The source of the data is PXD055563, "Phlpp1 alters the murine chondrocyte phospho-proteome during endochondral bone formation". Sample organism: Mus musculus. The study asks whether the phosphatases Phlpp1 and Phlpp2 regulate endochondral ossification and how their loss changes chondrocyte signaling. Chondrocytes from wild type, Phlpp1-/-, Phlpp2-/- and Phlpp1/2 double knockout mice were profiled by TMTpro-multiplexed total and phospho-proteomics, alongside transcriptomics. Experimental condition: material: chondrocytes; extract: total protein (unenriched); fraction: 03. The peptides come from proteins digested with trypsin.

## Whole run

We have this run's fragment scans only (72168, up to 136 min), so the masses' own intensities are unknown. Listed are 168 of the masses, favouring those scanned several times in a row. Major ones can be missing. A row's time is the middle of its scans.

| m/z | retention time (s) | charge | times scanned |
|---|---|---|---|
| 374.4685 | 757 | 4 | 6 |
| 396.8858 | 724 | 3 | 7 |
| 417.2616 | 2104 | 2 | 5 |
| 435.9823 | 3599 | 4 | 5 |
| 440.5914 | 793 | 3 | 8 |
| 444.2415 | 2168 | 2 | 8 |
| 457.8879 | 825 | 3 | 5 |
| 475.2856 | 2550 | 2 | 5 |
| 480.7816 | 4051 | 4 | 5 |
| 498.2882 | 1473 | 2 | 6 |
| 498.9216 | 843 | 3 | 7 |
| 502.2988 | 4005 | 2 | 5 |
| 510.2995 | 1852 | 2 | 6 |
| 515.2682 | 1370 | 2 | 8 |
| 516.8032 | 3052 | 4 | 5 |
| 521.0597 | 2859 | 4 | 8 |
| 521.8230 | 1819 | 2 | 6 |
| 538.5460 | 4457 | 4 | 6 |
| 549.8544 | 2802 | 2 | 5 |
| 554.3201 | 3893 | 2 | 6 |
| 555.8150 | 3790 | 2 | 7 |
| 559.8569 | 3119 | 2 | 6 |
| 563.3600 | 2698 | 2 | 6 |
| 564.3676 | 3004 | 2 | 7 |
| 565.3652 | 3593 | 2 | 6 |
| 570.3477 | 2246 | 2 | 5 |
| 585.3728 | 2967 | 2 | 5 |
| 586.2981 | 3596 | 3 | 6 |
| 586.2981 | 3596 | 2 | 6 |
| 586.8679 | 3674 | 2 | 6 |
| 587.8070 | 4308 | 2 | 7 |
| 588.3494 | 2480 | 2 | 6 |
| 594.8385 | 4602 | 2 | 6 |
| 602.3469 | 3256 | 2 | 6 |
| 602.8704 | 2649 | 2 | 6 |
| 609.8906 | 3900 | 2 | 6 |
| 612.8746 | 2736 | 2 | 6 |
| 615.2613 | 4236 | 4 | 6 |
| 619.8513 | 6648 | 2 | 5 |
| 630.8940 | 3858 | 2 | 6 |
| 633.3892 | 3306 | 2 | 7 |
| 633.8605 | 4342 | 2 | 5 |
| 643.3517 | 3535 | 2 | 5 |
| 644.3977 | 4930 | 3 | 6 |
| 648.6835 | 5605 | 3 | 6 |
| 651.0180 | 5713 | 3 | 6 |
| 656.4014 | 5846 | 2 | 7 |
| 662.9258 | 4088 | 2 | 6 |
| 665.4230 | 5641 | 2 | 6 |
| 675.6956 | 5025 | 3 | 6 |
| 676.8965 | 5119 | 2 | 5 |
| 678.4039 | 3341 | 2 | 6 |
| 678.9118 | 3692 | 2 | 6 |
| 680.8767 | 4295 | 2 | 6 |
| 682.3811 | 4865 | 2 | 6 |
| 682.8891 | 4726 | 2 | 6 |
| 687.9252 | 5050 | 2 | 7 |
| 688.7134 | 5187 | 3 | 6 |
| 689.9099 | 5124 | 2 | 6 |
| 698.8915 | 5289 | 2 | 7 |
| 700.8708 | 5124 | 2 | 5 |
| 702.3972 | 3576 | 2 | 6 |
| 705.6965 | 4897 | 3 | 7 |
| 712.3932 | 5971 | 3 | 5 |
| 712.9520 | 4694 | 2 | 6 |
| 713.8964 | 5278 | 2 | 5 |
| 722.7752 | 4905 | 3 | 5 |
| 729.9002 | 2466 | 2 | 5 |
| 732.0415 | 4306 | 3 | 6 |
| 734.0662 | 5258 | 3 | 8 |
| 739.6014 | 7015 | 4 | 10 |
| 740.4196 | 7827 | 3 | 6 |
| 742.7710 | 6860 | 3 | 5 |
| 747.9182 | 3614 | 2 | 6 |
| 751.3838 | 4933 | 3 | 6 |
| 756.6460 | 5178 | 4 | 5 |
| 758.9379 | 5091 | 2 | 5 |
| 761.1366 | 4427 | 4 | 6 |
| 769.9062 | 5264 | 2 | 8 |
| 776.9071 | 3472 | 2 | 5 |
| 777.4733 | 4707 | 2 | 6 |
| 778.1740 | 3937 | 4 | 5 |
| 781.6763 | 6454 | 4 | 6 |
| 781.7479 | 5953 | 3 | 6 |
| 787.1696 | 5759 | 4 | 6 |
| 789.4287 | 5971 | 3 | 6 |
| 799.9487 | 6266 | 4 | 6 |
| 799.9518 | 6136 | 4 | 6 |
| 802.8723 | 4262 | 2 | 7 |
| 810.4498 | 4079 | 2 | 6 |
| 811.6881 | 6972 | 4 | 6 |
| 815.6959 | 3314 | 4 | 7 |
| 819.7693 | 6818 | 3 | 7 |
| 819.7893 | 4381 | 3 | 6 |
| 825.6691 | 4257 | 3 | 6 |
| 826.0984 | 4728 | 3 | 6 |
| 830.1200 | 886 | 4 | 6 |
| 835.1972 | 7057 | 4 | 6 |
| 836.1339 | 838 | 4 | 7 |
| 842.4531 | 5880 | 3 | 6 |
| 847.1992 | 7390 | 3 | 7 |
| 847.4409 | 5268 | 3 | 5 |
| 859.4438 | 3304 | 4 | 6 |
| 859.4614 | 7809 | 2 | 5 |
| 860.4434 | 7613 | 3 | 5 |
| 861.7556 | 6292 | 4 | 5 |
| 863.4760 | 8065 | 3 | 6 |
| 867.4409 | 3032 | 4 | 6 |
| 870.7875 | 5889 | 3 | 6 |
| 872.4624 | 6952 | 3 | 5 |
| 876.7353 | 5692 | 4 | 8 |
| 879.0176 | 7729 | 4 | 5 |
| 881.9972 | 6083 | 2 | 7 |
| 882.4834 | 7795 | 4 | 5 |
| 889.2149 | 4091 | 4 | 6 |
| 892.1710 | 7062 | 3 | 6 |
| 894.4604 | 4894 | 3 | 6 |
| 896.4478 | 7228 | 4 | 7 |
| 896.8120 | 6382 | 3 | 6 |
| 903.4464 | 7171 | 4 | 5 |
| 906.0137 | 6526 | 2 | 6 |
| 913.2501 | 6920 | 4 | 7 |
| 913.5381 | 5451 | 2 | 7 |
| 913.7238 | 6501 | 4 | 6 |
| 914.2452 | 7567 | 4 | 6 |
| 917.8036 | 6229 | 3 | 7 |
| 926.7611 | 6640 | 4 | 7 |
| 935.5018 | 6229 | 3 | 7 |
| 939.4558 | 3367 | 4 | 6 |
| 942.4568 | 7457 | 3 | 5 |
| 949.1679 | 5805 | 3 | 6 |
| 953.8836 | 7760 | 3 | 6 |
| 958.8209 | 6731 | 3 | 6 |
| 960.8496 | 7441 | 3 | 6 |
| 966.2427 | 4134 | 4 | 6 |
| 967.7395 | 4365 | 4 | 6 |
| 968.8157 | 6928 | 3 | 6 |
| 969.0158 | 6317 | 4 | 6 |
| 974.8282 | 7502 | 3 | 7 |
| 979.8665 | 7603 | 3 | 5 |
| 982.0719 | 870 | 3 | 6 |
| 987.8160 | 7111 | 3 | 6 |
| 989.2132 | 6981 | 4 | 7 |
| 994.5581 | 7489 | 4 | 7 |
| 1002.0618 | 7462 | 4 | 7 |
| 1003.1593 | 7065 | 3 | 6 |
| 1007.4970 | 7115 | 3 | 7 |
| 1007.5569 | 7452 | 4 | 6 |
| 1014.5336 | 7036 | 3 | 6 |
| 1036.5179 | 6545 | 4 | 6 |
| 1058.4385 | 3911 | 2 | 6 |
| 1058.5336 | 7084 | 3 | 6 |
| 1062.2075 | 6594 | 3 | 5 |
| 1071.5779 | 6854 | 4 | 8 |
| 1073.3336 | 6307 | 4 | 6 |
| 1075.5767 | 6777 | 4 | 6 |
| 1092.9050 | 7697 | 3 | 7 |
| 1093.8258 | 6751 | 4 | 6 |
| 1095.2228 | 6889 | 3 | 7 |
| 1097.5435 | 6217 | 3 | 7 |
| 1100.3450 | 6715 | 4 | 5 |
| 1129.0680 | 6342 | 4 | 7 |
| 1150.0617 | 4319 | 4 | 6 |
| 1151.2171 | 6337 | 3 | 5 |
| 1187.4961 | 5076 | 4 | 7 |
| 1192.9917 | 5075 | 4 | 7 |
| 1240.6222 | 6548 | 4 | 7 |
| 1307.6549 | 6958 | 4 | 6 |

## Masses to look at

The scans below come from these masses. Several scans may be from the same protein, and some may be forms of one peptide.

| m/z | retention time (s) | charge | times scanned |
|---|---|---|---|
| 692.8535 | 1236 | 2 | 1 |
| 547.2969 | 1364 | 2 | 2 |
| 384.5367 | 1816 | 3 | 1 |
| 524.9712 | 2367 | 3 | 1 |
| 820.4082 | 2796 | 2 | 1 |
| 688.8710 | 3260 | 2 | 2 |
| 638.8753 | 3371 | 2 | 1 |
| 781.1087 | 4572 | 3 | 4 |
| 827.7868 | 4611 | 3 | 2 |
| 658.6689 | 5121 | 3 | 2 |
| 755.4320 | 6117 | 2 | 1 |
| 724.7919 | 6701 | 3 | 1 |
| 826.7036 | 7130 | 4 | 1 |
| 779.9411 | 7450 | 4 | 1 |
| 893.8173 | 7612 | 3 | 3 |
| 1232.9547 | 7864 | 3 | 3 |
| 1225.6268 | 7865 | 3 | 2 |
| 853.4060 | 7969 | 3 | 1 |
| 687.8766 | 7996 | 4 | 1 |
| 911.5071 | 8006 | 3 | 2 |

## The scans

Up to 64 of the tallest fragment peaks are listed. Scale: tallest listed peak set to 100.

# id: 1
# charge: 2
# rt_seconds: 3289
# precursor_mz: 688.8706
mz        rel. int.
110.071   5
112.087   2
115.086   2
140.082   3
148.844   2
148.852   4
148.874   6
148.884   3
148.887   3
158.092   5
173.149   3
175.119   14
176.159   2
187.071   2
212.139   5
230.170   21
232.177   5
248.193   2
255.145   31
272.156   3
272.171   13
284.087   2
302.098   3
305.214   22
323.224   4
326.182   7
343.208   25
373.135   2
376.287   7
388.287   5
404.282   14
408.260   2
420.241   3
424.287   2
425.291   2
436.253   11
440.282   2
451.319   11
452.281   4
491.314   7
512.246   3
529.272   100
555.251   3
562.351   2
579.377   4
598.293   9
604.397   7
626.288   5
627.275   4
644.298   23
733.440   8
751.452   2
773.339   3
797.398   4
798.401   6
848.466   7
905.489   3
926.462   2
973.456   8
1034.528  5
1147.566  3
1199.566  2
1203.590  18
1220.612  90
Proposed peptide: [+304.2071]-VSLEN[+0.9840]GEAPR
Chance of being right: 0.99
Runners-up: nothing close
From: Brefeldin A-inhibited guanine nucleotide-exchange protein 2 (Arfgef2, A2A5R2)
Peak labels: 529.272: y5, 255.145: y2-17, 343.208: y3, 644.298: y6, 305.214: intact tag, 175.119: y1, 404.282: b1, 272.171: y2, 973.456: y9, 733.440: b4, 491.314: b2, 376.287: a1, 848.466: b5, 604.397: b3, 326.182: y3-17, 158.092: y1-17, 626.288: y6-18, 1034.528: b7, 627.275: y6-17, 905.489: b6, 773.339: y7, 302.098: internal EN[+0.9840]G, 512.246: y5-17, 284.087: internal EN[+0.9840]G-18, 373.135: internal N[+0.9840]GEA, 112.087: R-17 immonium, 187.071: internal GE

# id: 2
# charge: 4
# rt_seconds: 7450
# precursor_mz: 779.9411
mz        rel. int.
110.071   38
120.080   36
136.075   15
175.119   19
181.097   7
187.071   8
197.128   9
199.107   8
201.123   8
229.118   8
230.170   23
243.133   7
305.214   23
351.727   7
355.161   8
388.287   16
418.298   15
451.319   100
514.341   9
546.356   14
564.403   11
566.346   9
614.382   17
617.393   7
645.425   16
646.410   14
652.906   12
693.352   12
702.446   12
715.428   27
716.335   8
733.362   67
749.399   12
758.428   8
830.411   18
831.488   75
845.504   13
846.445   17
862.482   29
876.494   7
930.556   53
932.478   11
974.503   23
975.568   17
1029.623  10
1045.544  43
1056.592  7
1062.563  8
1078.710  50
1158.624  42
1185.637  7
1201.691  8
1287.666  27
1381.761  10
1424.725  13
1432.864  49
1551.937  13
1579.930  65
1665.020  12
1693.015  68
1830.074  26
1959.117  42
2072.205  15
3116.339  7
Proposed peptide: [+304.2071]-LLDK[+304.2071]PEQFLHELAQIPNFAER
Chance of being right: 0.99
Runners-up: nothing close
From: Isoform 5 of Formin-1 (Fmn1, Q05860-5) (or a close relative)
Peak labels: 1693.015: b9, 733.362: y6, 1579.930: b8, 1078.710: b4, 1432.864: b7, 1045.544: y9, 1959.117: b11, 1158.624: y10, 110.071: H immonium, 120.080: F immonium, 1287.666: y11, 1830.074: b10, 305.214: intact tag, 974.503: y8, 175.119: y1, 846.445: y7, 418.298: b1, 2072.205: b12, 646.410: b3, 1551.937: a8, 1424.725: y12, 652.906: b6^2, 1665.020: a9, 355.161: internal PEQ, 716.335: y6-17, 201.123: internal LD-28, 229.118: internal LD, 243.133: internal EL
Further peaks fit a co-eluting peptide: [+304.2071]-LQVGEVVTTIPTIGFNVETVTYK[+304.2071] [z=4] - 451.319: y1, 546.356: b2, 614.382: y2, 645.425: b3, 702.446: b4, 715.428: y3, 831.488: b5, 930.556: b6, 1029.623: b7

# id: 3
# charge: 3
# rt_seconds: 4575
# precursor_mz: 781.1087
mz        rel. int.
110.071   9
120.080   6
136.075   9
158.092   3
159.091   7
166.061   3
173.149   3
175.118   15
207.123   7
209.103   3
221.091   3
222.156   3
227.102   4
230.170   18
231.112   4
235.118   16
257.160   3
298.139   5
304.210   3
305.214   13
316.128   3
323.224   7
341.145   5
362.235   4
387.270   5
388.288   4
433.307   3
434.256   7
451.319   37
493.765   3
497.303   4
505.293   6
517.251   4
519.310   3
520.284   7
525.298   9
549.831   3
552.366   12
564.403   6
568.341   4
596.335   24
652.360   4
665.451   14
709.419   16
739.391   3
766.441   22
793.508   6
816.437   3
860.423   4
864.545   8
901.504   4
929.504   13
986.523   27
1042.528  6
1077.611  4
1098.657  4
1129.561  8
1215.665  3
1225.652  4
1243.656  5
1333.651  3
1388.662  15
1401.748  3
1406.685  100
Proposed peptide: [+304.2071]-GYAIGYGIGSPHAQTIK[+304.2071]
Chance of being right: 0.99
Runners-up: nothing close
From: Neogenin (Neo1, P97798)
Peak labels: 451.319: y1, 986.523: b7, 596.335: b3, 766.441: b5, 235.118: internal PH, 709.419: b4, 665.451: y3, 929.504: b6, 305.214: intact tag, 136.075: Y immonium, 525.298: b2, 110.071: H immonium, 864.545: y5, 207.123: internal PH-28, 564.403: y2, 793.508: y4, 1243.656: b10, 568.341: a3, 901.504: a6, 1225.652: b10-18, 497.303: a2, 362.235: b1, 1098.657: y7, 1215.665: a10, 221.091: internal GY, 549.831: y7^2, 433.307: y1-18, 209.103: internal HA, 739.391: b12^2

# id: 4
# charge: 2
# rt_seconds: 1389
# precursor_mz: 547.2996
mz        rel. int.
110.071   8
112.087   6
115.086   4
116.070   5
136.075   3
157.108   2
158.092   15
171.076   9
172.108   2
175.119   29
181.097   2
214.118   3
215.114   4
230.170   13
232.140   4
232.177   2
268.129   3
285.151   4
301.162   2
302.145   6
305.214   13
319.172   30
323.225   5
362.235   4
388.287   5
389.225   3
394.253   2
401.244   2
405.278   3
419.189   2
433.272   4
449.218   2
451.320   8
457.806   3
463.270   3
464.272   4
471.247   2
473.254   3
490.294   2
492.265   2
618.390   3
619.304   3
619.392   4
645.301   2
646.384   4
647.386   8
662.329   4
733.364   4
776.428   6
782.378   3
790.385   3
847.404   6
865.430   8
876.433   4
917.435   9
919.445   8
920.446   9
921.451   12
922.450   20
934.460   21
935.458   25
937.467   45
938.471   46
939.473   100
Proposed peptide: [+304.2071]-GAGGVESGR
Chance of being right: 0.99
Runners-up: nothing close
From: Microspherule protein 1 (Mcrs1, Q99L90)
Peak labels: 319.172: y3, 175.119: y1, 158.092: y1-17, 305.214: intact tag, 302.145: y3-17, 112.087: R-17 immonium, 232.140: y2, 646.384: b5, 215.114: y2-17, 362.235: b1, 433.272: b2, 618.390: a5, 405.278: a2, 490.294: b3, 157.108: y1-18, 301.162: y3-18

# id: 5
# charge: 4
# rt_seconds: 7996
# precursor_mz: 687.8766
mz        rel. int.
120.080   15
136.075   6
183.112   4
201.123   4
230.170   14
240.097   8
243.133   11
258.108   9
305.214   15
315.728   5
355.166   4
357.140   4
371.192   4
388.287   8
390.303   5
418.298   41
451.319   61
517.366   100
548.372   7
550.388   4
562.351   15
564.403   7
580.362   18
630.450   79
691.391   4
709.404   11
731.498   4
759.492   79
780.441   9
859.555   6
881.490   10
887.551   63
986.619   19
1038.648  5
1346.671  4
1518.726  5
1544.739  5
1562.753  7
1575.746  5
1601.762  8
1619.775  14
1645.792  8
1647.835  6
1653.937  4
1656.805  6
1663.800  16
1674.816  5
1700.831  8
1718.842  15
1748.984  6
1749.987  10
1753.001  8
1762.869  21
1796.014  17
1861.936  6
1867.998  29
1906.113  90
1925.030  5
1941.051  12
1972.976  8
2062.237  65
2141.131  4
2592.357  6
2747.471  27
Proposed peptide: [+304.2071]-LVLEQVVTSIASVADTAEEK[+304.2071] with a calcium ion in place of two protons (+37.947 Da) (unlocalised)
Chance of being right: 0.90
Runners-up: nothing close
From: Importin-5 (Ipo5, Q8BKC5)
Peak labels: 517.366: b2, 630.450: b3, 759.492: b4, 887.551: b5, 451.319: y1, 418.298: b1, 1867.998: b15, 1762.869: y14, 986.619: b6, 580.362: y2, 1663.800: y13, 562.351: y2-18, 305.214: intact tag, 243.133: internal LE, 709.404: y3, 881.490: y5, 258.108: internal EQ, 780.441: y4, 1645.792: y13-18, 240.097: internal EQ-18, 1972.976: y16-17, 1562.753: y12, 859.555: a5, 1861.936: y15, 390.303: a1, 1544.739: y12-18, 691.391: y3-18, 731.498: a4, 183.112: internal VT-18, 201.123: internal VT, 371.192: internal LEQ

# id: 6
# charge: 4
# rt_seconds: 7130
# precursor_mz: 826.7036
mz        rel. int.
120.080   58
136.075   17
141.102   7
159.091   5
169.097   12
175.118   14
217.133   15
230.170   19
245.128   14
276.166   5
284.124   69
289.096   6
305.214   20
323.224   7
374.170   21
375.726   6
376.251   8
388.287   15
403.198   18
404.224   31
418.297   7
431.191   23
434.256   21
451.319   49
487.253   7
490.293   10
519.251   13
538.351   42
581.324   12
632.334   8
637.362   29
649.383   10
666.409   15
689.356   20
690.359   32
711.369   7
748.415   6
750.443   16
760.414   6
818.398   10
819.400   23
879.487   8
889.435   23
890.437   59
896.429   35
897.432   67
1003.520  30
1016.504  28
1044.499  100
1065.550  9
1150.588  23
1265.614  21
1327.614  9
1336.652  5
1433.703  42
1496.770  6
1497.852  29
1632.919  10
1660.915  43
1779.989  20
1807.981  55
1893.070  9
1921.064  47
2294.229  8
Proposed peptide: [+304.2071]-ANFIEADK[+304.2071]YFLPFELAC[+57.0215]QSK[+304.2071]
Chance of being right: 0.99
Runners-up: nothing close
From: Brefeldin A-inhibited guanine nucleotide-exchange protein 2 (Arfgef2, A2A5R2)
Peak labels: 120.080: F immonium, 1807.981: b10, 451.319: y1, 1921.064: b11, 1660.915: b9, 538.351: y2, 637.362: b3, 1497.852: b8, 374.170: internal PFE, 305.214: intact tag, 1779.989: a10, 136.075: Y immonium, 750.443: b4, 666.409: y3, 1632.919: a9, 649.383: y3-17, 490.293: b2, 1893.070: a11, 1065.550: b7, 376.251: b1, 2294.229: b14, 879.487: b5, 487.253: internal LPFE, 748.415: internal EADK[+304.2071]
Further peaks fit a co-eluting peptide: [+304.2071]-EFEDAFPADFIAEGIDQTR [z=3] - 175.118: y1, 276.166: y2, 404.224: y3, 519.251: y4, 581.324: b2, 632.334: y5, 689.356: y6, 818.398: y7, 889.435: y8, 896.429: b5

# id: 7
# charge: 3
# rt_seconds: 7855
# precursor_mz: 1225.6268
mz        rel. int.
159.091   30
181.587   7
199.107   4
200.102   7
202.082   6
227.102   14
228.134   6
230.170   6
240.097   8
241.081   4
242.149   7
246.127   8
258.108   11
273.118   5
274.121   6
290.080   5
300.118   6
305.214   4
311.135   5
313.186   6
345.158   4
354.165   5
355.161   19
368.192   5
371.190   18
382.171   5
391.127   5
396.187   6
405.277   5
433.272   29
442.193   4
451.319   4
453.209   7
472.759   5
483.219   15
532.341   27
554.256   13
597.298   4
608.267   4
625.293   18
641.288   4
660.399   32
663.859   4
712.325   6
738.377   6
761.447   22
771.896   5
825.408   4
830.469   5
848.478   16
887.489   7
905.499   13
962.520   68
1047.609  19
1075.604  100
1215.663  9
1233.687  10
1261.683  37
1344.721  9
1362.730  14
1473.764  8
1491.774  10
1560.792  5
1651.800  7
Proposed peptide: [+304.2071]-QVQTSGGLWTEC[+57.0215]IAQLSPEQQAAIQELLNSA
Chance of being right: 0.90
Runners-up: nothing close
From: Importin-5 (Ipo5, Q8BKC5)
Peak labels: 1075.604: b8, 962.520: b7, 1261.683: b9, 660.399: b3, 159.091: W immonium, 433.272: b1, 532.341: b2, 761.447: b4, 355.161: internal PEQ, 1047.609: a8, 371.190: internal IQE, 625.293: internal PEQQAA, 848.478: b5, 483.219: internal PEQQ, 227.102: internal PE, 1362.730: b10, 554.256: internal PEQQA, 905.499: b6, 258.108: internal EQ, 1233.687: a9, 1491.774: b11, 1344.721: b10-18, 240.097: internal EQ-18, 246.127: internal C[+57.0215]I-28, 1473.764: b11-18, 200.102: internal AQ, 887.489: y8, 1651.800: b12, 242.149: internal QL, 274.121: internal C[+57.0215]I, 228.134: internal VQ, 313.186: internal IAQ, 202.082: internal NS, 391.127: internal TEC[+57.0215], 273.118: y3-18, 405.277: a1, 830.469: b5-18, 290.080: internal EC[+57.0215], 442.193: internal SPEQ, 305.214: intact tag, 199.107: internal PE-28, 345.158: internal C[+57.0215]IA

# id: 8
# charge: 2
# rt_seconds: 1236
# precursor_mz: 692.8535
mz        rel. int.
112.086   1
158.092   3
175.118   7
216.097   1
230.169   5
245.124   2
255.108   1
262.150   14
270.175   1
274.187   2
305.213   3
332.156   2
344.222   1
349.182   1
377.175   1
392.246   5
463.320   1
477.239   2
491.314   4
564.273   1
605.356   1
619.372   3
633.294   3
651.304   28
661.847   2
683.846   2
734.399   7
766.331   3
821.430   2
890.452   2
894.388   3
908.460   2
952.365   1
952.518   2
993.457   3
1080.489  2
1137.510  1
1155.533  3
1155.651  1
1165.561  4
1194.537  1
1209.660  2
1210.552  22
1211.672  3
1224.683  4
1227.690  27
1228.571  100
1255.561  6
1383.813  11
Proposed peptide: [+304.2071]-SVQDSSQSSR
Chance of being right: 0.99
Runners-up: nothing close
From: Kelch-like protein 29 (Klhl29, Q80T74)
Peak labels: 651.304: y6, 262.150: y2, 734.399: b4, 175.118: y1, 392.246: b1, 491.314: b2, 894.388: y8, 633.294: y6-18, 993.457: y9, 619.372: b3, 766.331: y7, 158.092: y1-17, 305.213: intact tag, 245.124: y2-17, 821.430: b5, 908.460: b6, 332.156: y3-17, 683.846: prec-18^2, 890.452: b6-18, 477.239: y4, 349.182: y3, 112.086: R-17 immonium, 463.320: a2, 564.273: y5

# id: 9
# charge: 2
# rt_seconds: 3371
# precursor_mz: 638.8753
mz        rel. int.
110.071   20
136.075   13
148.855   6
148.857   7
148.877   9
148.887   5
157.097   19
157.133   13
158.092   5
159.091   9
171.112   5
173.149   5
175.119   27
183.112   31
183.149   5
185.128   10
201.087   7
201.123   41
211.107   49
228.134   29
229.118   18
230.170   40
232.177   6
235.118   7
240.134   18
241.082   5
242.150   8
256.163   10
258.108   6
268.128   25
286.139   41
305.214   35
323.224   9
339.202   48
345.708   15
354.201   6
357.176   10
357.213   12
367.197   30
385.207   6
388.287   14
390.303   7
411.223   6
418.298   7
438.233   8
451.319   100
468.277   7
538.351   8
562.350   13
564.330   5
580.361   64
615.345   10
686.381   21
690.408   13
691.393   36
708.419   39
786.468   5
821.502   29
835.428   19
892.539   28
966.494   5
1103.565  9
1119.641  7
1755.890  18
Proposed peptide: EVGVALQEK[+304.2071]
Chance of being right: 0.99
Runners-up: nothing close
From: Aldo-keto reductase family 1 member B1 (Akr1b1, P45376)
Peak labels: 451.319: y1, 580.361: y2, 211.107: b2-18, 286.139: b3, 201.123: a2, 708.419: y3, 691.393: y3-17, 305.214: intact tag, 367.197: b4-18, 821.502: y4, 228.134: internal GVA, 892.539: y5, 268.128: b3-18, 157.097: internal VG, 229.118: b2, 562.350: y2-18, 690.408: y3-18, 157.133: internal AL-28, 357.213: a4, 185.128: internal AL, 256.163: internal VGV, 438.233: b5-18, 242.150: internal LQ, 258.108: internal QE, 385.207: b4, 171.112: internal VA

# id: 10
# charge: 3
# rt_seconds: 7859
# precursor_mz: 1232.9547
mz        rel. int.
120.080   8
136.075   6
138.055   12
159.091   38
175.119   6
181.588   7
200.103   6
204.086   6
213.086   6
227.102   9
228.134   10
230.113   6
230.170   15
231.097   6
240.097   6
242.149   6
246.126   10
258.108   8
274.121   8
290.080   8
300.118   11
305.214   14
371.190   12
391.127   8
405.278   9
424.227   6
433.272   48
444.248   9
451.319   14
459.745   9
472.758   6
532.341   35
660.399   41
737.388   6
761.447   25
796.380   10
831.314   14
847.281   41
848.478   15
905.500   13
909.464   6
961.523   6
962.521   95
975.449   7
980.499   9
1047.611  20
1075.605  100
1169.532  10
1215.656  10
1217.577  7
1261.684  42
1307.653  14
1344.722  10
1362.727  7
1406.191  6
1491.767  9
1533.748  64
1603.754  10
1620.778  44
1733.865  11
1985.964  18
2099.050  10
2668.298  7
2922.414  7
Compared with scan 7, this peptide measures about 21.98 Da heavier. Recurring here: that scan's b4, b5, b6, b7, b8, b9, b10 and b11. Moved by the same mass: that scan's y8 to 909.464.
Proposed peptide: [+304.2071]-QVQTSGGLWTEC[+57.0215]IAQLSPEQQAAIQELLNSA + a sodium ion in place of a proton (+21.982 Da) (site open)
Chance of being right: 0.90
Runners-up: nothing close
From: Importin-5 (Ipo5, Q8BKC5)
Peak labels: 1075.605: b8, 962.521: b7, 1533.748: y14, 433.272: b1, 1620.778: y15, 1261.684: b9, 660.399: b3, 159.091: W immonium, 532.341: b2, 761.447: b4, 1047.611: a8, 848.478: b5, 1307.653: y12, 305.214: intact tag, 905.500: b6, 1733.865: y16, 246.126: internal C[+57.0215]I-28, 1603.754: y15-17, 796.380: y7, 228.134: internal VQ, 1344.722: b10-18, 227.102: internal PE, 405.278: a1, 980.499: y9, 1491.767: b11, 391.127: internal TEC[+57.0215], 258.108: internal EQ, 274.121: internal C[+57.0215]I, 290.080: internal EC[+57.0215], 1362.727: b10, 213.086: internal TE-18, 200.103: internal AQ, 909.464: y8, 242.149: internal QL, 230.113: internal QT, 231.097: internal TE, 240.097: internal EQ-18

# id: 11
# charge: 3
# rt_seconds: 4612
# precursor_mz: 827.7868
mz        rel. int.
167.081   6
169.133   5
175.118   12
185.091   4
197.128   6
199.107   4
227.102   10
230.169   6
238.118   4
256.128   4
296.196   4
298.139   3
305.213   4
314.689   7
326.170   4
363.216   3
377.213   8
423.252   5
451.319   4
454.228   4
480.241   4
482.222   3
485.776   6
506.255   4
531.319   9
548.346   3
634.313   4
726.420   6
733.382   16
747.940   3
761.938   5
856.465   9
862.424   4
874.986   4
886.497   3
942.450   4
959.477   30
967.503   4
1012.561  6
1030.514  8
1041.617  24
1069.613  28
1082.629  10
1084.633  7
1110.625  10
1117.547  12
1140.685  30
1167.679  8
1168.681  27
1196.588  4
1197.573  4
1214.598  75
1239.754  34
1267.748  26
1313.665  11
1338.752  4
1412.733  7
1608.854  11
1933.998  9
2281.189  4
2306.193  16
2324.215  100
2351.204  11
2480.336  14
Proposed peptide: [+304.2071]-SRPPMPVVVPSAPEVQETTR
Chance of being right: 0.99
Runners-up: nothing close
From: Neogenin (Neo1, P97798)
Peak labels: 1214.598: y11, 1239.754: a9, 1140.685: a8, 959.477: y8, 1069.613: b7, 1168.681: b8, 1267.748: b9, 1041.617: a7, 733.382: y6, 1117.547: y10, 175.118: y1, 1608.854: y15, 1313.665: y12, 227.102: internal PE, 856.465: b5-17, 1933.998: y18, 531.319: b2-17, 377.213: y3, 1030.514: y9, 1412.733: y13, 314.689: b3-17^2, 167.081: internal PS-18, 197.128: internal PV, 485.776: b6^2, 726.420: b11^2, 761.938: b12^2, 169.133: internal PV-28, 326.170: internal PEV, 874.986: b14^2, 238.118: internal PSA-18, 454.228: internal PEVQ, 1196.588: y11-18, 967.503: y18^2, 942.450: y8-17, 305.213: intact tag, 634.313: y5, 199.107: internal PE-28, 862.424: y7, 480.241: y8^2, 1197.573: y11-17, 185.091: internal PS, 296.196: internal PVV, 256.128: internal PSA, 506.255: y4, 482.222: internal PSAPE, 363.216: b4-17^2, 548.346: b2, 298.139: internal APE

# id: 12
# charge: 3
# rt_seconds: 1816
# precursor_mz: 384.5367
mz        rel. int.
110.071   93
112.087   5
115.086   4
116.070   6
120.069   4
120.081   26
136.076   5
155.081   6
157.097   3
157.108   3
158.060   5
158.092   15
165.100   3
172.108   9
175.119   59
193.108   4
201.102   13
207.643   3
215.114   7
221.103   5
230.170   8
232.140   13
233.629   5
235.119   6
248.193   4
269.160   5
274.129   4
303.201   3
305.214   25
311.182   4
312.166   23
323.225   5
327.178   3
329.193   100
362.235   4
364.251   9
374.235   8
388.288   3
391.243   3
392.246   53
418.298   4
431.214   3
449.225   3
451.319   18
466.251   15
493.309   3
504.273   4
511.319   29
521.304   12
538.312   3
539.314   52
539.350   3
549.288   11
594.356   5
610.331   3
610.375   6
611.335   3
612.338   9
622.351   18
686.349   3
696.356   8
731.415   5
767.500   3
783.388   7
Proposed peptide: [+304.2071]-MSYHPGR
Chance of being right: 0.35
Runners-up: [+304.2071]-SMYHPGR, probability 0.15; anything else, probability 0.50
From: Ribonuclease 3 (Drosha, Q5HZJ0), if the peptide is right
Peak labels (best match): 329.193: y3, 110.071: H immonium, 175.119: y1, 305.214: intact tag, 312.166: y3-17, 466.251: y4, 158.092: y1-17, 232.140: y2, 215.114: y2-17, 235.119: internal HP, 155.081: internal PG, 136.076: Y immonium, 112.087: R-17 immonium, 233.629: y4^2, 311.182: y3-18, 165.100: y3^2, 686.349: b3, 449.225: y4-17, 157.108: y1-18

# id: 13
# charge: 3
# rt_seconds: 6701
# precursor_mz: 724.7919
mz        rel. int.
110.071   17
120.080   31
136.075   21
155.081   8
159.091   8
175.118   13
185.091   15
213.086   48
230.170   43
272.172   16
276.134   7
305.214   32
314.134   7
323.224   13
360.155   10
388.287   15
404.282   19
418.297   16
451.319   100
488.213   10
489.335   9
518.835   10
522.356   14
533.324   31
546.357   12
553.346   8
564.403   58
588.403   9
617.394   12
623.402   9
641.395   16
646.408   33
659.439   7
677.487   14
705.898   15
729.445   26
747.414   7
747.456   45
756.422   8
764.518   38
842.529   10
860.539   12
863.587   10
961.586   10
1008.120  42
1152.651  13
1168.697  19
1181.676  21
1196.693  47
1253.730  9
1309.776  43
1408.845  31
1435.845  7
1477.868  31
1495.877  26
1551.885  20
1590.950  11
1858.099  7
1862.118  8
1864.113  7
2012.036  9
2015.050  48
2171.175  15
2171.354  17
Proposed peptide: [+304.2071]-K[+304.2071]GLEC[+57.0215]LVSILK[+304.2071]
Chance of being right: 0.99
Runners-up: nothing close
From: Brefeldin A-inhibited guanine nucleotide-exchange protein 2 (Arfgef2, A2A5R2) (or a close relative)
Peak labels: 451.319: y1, 564.403: y2, 1196.693: b5, 1309.776: b6, 764.518: y4, 305.214: intact tag, 1477.868: b8-18, 1408.845: b7, 1495.877: b8, 1168.697: a5, 677.487: y3, 1590.950: b9-18, 518.835: b4^2, 863.587: y5, 1435.845: y10

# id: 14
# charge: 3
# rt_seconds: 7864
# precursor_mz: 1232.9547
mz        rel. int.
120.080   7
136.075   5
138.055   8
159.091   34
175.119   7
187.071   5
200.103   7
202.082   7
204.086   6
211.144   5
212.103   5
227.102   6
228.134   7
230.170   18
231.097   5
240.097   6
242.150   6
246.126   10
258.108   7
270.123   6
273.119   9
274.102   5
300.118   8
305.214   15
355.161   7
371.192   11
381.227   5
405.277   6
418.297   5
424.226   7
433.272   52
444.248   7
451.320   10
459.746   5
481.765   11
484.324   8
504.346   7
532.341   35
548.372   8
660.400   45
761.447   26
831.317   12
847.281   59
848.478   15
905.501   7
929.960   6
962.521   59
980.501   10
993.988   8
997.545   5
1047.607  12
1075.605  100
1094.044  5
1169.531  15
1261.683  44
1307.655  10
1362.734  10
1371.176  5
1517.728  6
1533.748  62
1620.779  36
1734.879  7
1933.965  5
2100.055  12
Proposed peptide: [+304.2071]-QVQTSGGLWTEC[+57.0215]IAQLSPEQQAAIQELLNSA plus a sodium ion in place of a proton (+21.982 Da), site not determined
Chance of being right: 0.40
Runners-up: anything else, probability 0.60
From: Importin-5 (Ipo5, Q8BKC5), if the peptide is right
Peak labels: 1075.605: b8, 1533.748: y14, 962.521: b7, 433.272: b1, 660.400: b3, 1261.683: b9, 1620.779: y15, 532.341: b2, 159.091: W immonium, 761.447: b4, 848.478: b5, 305.214: intact tag, 1047.607: a8, 1362.734: b10, 980.501: y9, 1307.655: y12, 273.119: y3-18, 202.082: internal NS, 228.134: internal VQ, 355.161: internal PEQ, 200.103: internal AQ, 905.501: b6, 258.108: internal EQ, 504.346: a2, 227.102: internal PE, 242.150: internal QL, 405.277: a1, 240.097: internal EQ-18, 274.102: y3-17, 231.097: internal TE

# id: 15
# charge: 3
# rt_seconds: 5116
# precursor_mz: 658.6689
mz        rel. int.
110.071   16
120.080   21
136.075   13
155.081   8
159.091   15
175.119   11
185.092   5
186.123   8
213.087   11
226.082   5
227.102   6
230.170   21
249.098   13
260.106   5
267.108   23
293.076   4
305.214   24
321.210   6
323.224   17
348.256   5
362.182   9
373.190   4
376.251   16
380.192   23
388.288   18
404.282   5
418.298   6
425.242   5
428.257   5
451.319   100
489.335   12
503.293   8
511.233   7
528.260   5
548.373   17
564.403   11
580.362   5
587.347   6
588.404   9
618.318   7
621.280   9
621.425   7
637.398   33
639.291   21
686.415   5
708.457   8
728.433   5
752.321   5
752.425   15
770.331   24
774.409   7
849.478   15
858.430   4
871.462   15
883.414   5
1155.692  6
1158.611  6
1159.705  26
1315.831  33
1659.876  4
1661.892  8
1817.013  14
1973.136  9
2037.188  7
Proposed peptide: EHIMQMLQNPDWK[+304.2071]
Chance of being right: 0.99
Runners-up: nothing close
From: Importin-5 (Ipo5, Q8BKC5)
Peak labels: 451.319: y1, 637.398: y2, 770.331: b6, 305.214: intact tag, 267.108: b2, 380.192: b3, 639.291: b5, 110.071: H immonium, 849.478: y4, 752.425: y3, 159.091: W immonium, 249.098: b2-18, 213.087: internal PD, 362.182: b3-18, 621.280: b5-18, 511.233: b4, 185.092: internal PD-28, 883.414: b7, 260.106: internal MQ, 425.242: y4^2, 752.321: b6-18, 373.190: internal IMQ

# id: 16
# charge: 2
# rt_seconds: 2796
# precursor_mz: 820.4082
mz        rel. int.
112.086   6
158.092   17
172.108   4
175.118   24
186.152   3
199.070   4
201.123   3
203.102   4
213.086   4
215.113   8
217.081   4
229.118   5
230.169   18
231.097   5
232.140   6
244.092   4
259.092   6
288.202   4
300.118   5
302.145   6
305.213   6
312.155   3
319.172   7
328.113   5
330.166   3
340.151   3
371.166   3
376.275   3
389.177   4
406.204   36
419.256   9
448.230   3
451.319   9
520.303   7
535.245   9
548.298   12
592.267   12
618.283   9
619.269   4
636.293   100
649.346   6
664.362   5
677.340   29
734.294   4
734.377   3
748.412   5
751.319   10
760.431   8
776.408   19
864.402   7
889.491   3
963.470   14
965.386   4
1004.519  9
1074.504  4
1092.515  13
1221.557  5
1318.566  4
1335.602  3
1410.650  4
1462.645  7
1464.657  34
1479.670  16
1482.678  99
Proposed peptide: [+304.2071]-NEEVLDTESSGR
Chance of being right: 0.99
Runners-up: nothing close
From: Neogenin (Neo1, P97798)
Peak labels: 636.293: y6, 406.204: y4, 677.340: b3, 175.118: y1, 776.408: b4, 158.092: y1-17, 963.470: y9, 1092.515: y10, 548.298: b2, 751.319: y7, 535.245: y5, 1004.519: b6, 618.283: y6-18, 419.256: b1, 215.113: y2-17, 520.303: a2, 864.402: y8, 319.172: y3, 232.140: y2, 305.213: intact tag, 112.086: R-17 immonium, 302.145: y3-17, 649.346: a3, 259.092: internal EE, 231.097: internal TE, 229.118: internal EV, 748.412: a4, 1221.557: y11, 389.177: y4-17, 217.081: internal DT, 213.086: internal TE-18, 1074.504: y10-18, 734.294: y7-17, 619.269: y6-17, 199.070: internal DT-18, 203.102: internal TE-28, 312.155: internal LDT-18, 889.491: b5, 201.123: internal EV-28, 330.166: internal LDT

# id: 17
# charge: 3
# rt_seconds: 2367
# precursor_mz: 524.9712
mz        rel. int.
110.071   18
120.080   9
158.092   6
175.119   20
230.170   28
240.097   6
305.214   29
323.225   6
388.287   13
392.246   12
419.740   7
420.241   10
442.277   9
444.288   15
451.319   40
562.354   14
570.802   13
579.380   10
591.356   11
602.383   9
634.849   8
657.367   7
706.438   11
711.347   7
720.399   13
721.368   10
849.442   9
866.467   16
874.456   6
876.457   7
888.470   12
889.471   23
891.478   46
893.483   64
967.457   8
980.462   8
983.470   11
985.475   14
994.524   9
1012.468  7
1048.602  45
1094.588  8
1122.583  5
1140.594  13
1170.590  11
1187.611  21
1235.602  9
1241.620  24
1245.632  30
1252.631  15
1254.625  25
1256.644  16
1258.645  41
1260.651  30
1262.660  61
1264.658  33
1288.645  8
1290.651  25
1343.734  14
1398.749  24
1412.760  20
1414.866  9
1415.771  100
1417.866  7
Proposed peptide: [+304.2071]-RFEEQQK[+304.2071]
Chance of being right: 0.90
Runners-up: nothing close
From: Zinc finger CCHC domain-containing protein 8 (Zcchc8, Q9CYA6)
Peak labels: 451.319: y1, 305.214: intact tag, 866.467: b4, 562.354: y2-17, 720.399: b3-17, 591.356: b2-17, 579.380: y2, 849.442: b4-17, 120.080: F immonium, 994.524: b5, 1094.588: a6, 1122.583: b6

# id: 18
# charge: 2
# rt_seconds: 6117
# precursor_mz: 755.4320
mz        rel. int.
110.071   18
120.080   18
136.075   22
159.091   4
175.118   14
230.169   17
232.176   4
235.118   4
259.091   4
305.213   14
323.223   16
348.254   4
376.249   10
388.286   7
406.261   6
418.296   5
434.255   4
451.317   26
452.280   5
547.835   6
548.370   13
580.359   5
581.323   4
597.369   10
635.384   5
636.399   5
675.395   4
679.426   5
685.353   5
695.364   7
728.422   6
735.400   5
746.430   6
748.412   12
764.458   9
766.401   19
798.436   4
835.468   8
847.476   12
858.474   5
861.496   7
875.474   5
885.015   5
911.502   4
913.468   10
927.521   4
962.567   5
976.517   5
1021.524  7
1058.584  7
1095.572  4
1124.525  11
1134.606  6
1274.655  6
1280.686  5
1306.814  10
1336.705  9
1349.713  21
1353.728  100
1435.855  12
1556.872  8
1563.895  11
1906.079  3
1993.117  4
Proposed peptide: [+304.2071]-ALGEAETVLFR
Chance of being right: 0.99
Runners-up: nothing close
From: tRNA endonuclease ANKZF1 (Ankzf1, Q80UU1)
Peak labels: 120.080: F immonium, 175.118: y1, 305.213: intact tag, 847.476: a6, 376.249: b1, 835.468: y7, 1021.524: y9, 728.422: b5-18, 746.430: b5, 1134.606: y10, 875.474: b6, 635.384: y5, 976.517: b7, 348.254: a1, 675.395: b4
Further peaks fit a co-eluting peptide: [+304.2071]-IFAQYLVPHNLETEER [z=3] - 636.399: b3, 764.458: b4, 927.521: b5, 1124.525: y9

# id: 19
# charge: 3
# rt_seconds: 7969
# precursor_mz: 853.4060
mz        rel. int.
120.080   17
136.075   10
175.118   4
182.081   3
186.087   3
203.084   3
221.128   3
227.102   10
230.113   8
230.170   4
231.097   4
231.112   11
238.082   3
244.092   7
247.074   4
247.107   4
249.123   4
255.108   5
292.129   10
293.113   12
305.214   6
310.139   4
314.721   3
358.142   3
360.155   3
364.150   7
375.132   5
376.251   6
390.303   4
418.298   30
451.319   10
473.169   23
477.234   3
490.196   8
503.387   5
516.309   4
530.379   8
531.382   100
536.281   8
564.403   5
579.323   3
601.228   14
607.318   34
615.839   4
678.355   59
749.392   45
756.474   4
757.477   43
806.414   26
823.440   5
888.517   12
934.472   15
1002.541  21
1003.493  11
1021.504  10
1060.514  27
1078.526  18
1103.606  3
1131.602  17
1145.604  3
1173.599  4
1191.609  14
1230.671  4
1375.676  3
Proposed peptide: [+304.2071]-AC[+57.0215]AAAGQSGLMALYEAMFTQY
Chance of being right: 0.99
Runners-up: nothing close
From: Delta-1-pyrroline-5-carboxylate synthase (Aldh18a1, Q9Z110)
Peak labels: 678.355: b4, 749.392: b5, 607.318: b3, 1060.514: b9-18, 806.414: b6, 1078.526: b9, 120.080: F immonium, 934.472: b7, 1191.609: b10, 293.113: y2-17, 1003.493: b8-18, 231.112: internal FT-18, 1021.504: b8, 136.075: Y immonium, 292.129: y2-18, 230.113: internal TQ, 536.281: b2, 364.150: internal YEA, 376.251: b1, 305.214: intact tag, 249.123: internal FT, 1173.599: b10-18, 310.139: y2, 477.234: internal ALYE, 221.128: internal FT-28, 186.087: internal GQ, 203.084: internal MA, 579.323: a3, 1375.676: b12-18, 182.081: y1

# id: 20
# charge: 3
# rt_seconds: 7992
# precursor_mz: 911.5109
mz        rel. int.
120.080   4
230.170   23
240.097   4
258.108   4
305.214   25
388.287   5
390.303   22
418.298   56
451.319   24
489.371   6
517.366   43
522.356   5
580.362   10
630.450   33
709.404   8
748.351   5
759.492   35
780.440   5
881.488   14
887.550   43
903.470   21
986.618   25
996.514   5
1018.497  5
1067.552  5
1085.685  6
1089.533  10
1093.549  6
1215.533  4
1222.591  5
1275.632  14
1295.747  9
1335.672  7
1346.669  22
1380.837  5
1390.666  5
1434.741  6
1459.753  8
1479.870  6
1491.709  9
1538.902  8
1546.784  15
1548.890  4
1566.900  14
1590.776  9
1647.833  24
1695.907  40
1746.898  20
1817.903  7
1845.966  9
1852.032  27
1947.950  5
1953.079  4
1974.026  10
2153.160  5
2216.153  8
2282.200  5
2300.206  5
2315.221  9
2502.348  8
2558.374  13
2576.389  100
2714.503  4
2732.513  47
Compared with scan 5, the neutral mass is about 15.97 Da lighter. The peaks in common include that scan's b4, b5, b6, y1, y2, y3, y4 and y5. Moved by the same mass: that scan's b15 to 1852.032, y12 to 1546.784, y13 to 1647.833, y14 to 1746.898, y15 to 1845.966.
Proposed peptide: [+304.2071]-LVLEQVVTSIASVADTAEEK[+304.2071], carrying a sodium ion in place of a proton (+21.982 Da) at an undetermined site
Chance of being right: 0.90
Runners-up: nothing close
From: Importin-5 (Ipo5, Q8BKC5)
Peak labels: 418.298: b1, 2732.513: prec, 517.366: b2, 887.550: b5, 759.492: b4, 630.450: b3, 1852.032: b15, 986.618: b6, 305.214: intact tag, 1647.833: y13, 451.319: y1, 1346.669: y10, 390.303: a1, 1746.898: y14, 1546.784: y12, 881.488: y5, 1275.632: y9, 580.362: y2, 1089.533: y7, 1974.026: y16, 2315.221: y19, 1845.966: y15, 709.404: y3, 1459.753: y11, 2216.153: y18, 1085.685: b7, 489.371: a2, 780.440: y4, 2153.160: b18, 1018.497: y6, 2282.200: b19, 240.097: internal EQ-18, 258.108: internal EQ, 1953.079: b16

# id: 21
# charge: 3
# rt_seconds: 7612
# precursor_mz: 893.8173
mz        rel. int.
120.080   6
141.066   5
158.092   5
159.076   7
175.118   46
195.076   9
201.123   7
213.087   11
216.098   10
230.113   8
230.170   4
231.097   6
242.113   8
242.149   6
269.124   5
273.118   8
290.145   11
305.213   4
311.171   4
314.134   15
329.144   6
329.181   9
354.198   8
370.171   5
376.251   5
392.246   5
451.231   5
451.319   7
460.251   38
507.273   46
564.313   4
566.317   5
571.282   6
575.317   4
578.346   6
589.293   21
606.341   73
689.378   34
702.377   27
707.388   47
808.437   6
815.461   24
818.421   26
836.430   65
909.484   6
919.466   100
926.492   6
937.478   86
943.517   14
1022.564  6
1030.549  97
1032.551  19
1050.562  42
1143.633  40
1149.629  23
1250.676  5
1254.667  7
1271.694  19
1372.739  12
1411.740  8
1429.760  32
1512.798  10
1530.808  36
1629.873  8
Proposed peptide: [+304.2071]-SDVTETLVTGTQLSQLIEGLDR
Chance of being right: 0.99
Runners-up: nothing close
From: Neogenin (Neo1, P97798)
Peak labels: 919.466: b6-18, 1030.549: y9, 937.478: b6, 606.341: b3, 836.430: b5, 707.388: b4, 175.118: y1, 507.273: b2, 1050.562: b7, 1143.633: y10, 460.251: y4, 1530.808: y14, 689.378: b4-18, 1429.760: y13, 702.377: y6, 818.421: b5-18, 815.461: y7, 1149.629: b8, 589.293: y5, 1271.694: y11, 1032.551: b7-18, 943.517: y8, 1372.739: y12, 290.145: y2, 213.087: internal TE-18, 1512.798: y14-18, 216.098: internal SQ, 329.181: internal QLS, 273.118: y2-17, 1411.740: y13-18, 1629.873: y15, 230.113: internal TQ, 159.076: internal TG, 201.123: internal VT, 1254.667: y11-17, 926.492: y8-17, 571.282: y5-18, 1022.564: a7, 909.484: a6, 578.346: a3, 231.097: internal TE, 242.149: internal QL, 808.437: a5, 158.092: y1-17, 141.066: internal TG-18, 392.246: b1, 1250.676: b9, 305.213: intact tag, 311.171: internal QLS-18

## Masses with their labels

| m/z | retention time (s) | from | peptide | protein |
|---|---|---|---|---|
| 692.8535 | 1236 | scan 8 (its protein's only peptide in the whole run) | [+304.2071]-SVQDSSQSSR | Klhl29 (rests on one peptide) |
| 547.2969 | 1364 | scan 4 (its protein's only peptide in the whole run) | [+304.2071]-GAGGVESGR | Mcrs1 (rests on one peptide) |
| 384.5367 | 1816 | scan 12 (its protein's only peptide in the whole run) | [+304.2071]-MSYHPGR (only a guess) | Drosha, if the peptide is right (rests on one peptide) |
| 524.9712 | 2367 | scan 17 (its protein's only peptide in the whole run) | [+304.2071]-RFEEQQK[+304.2071] | Zcchc8 (rests on one peptide) |
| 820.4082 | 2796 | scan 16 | [+304.2071]-NEEVLDTESSGR | Neo1 |
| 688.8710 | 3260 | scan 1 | [+304.2071]-VSLEN[+0.9840]GEAPR | Arfgef2 |
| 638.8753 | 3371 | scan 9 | EVGVALQEK[+304.2071] | Akr1b1 |
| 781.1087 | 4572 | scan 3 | [+304.2071]-GYAIGYGIGSPHAQTIK[+304.2071] | Neo1 |
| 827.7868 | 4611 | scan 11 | [+304.2071]-SRPPMPVVVPSAPEVQETTR | Neo1 |
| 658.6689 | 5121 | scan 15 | EHIMQMLQNPDWK[+304.2071] | Ipo5 |
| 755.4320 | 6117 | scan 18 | [+304.2071]-ALGEAETVLFR | Ankzf1 |
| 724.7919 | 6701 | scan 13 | [+304.2071]-K[+304.2071]GLEC[+57.0215]LVSILK[+304.2071] | Arfgef2 (or a close relative) |
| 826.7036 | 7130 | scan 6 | [+304.2071]-ANFIEADK[+304.2071]YFLPFELAC[+57.0215]QSK[+304.2071] | Arfgef2 |
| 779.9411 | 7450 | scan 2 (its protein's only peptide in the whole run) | [+304.2071]-LLDK[+304.2071]PEQFLHELAQIPNFAER | Fmn1 (or a close relative) (rests on one peptide) |
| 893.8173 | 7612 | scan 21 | [+304.2071]-SDVTETLVTGTQLSQLIEGLDR | Neo1 |
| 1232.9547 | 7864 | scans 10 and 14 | [+304.2071]-QVQTSGGLWTEC[+57.0215]IAQLSPEQQAAIQELLNSA plus a sodium ion in place of a proton (+21.982 Da), site not determined | Ipo5 |
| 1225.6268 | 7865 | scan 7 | [+304.2071]-QVQTSGGLWTEC[+57.0215]IAQLSPEQQAAIQELLNSA | Ipo5 |
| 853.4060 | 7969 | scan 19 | [+304.2071]-AC[+57.0215]AAAGQSGLMALYEAMFTQY | Aldh18a1 |
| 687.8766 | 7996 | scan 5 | [+304.2071]-LVLEQVVTSIASVADTAEEK[+304.2071] with a calcium ion in place of two protons (+37.947 Da) (unlocalised) | Ipo5 |
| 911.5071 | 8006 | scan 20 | [+304.2071]-LVLEQVVTSIASVADTAEEK[+304.2071] plus a sodium ion in place of a proton (+21.982 Da), site not determined | Ipo5 |

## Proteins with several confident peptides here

- Scans 1, 6 and 13: 3 peptides of Brefeldin A-inhibited guanine nucleotide-exchange protein 2 (Arfgef2, A2A5R2). These scans cover residues 60-79, 263-272 and 569-579 of its 1792 residues. 1 of the peptides could also come from a close relative.
- Scans 3, 11, 16 and 21: 4 peptides of Neogenin (Neo1, P97798). These scans cover residues 296-307, 711-732, 801-817 and 1439-1458 of its 1492 residues.
- Scans 5, 7, 10, 15 and 20: 3 peptides of Importin-5 (Ipo5, Q8BKC5). These scans cover residues 361-373, 507-526 and 1067-1097 of its 1097 residues. Scan 14 may belong here too.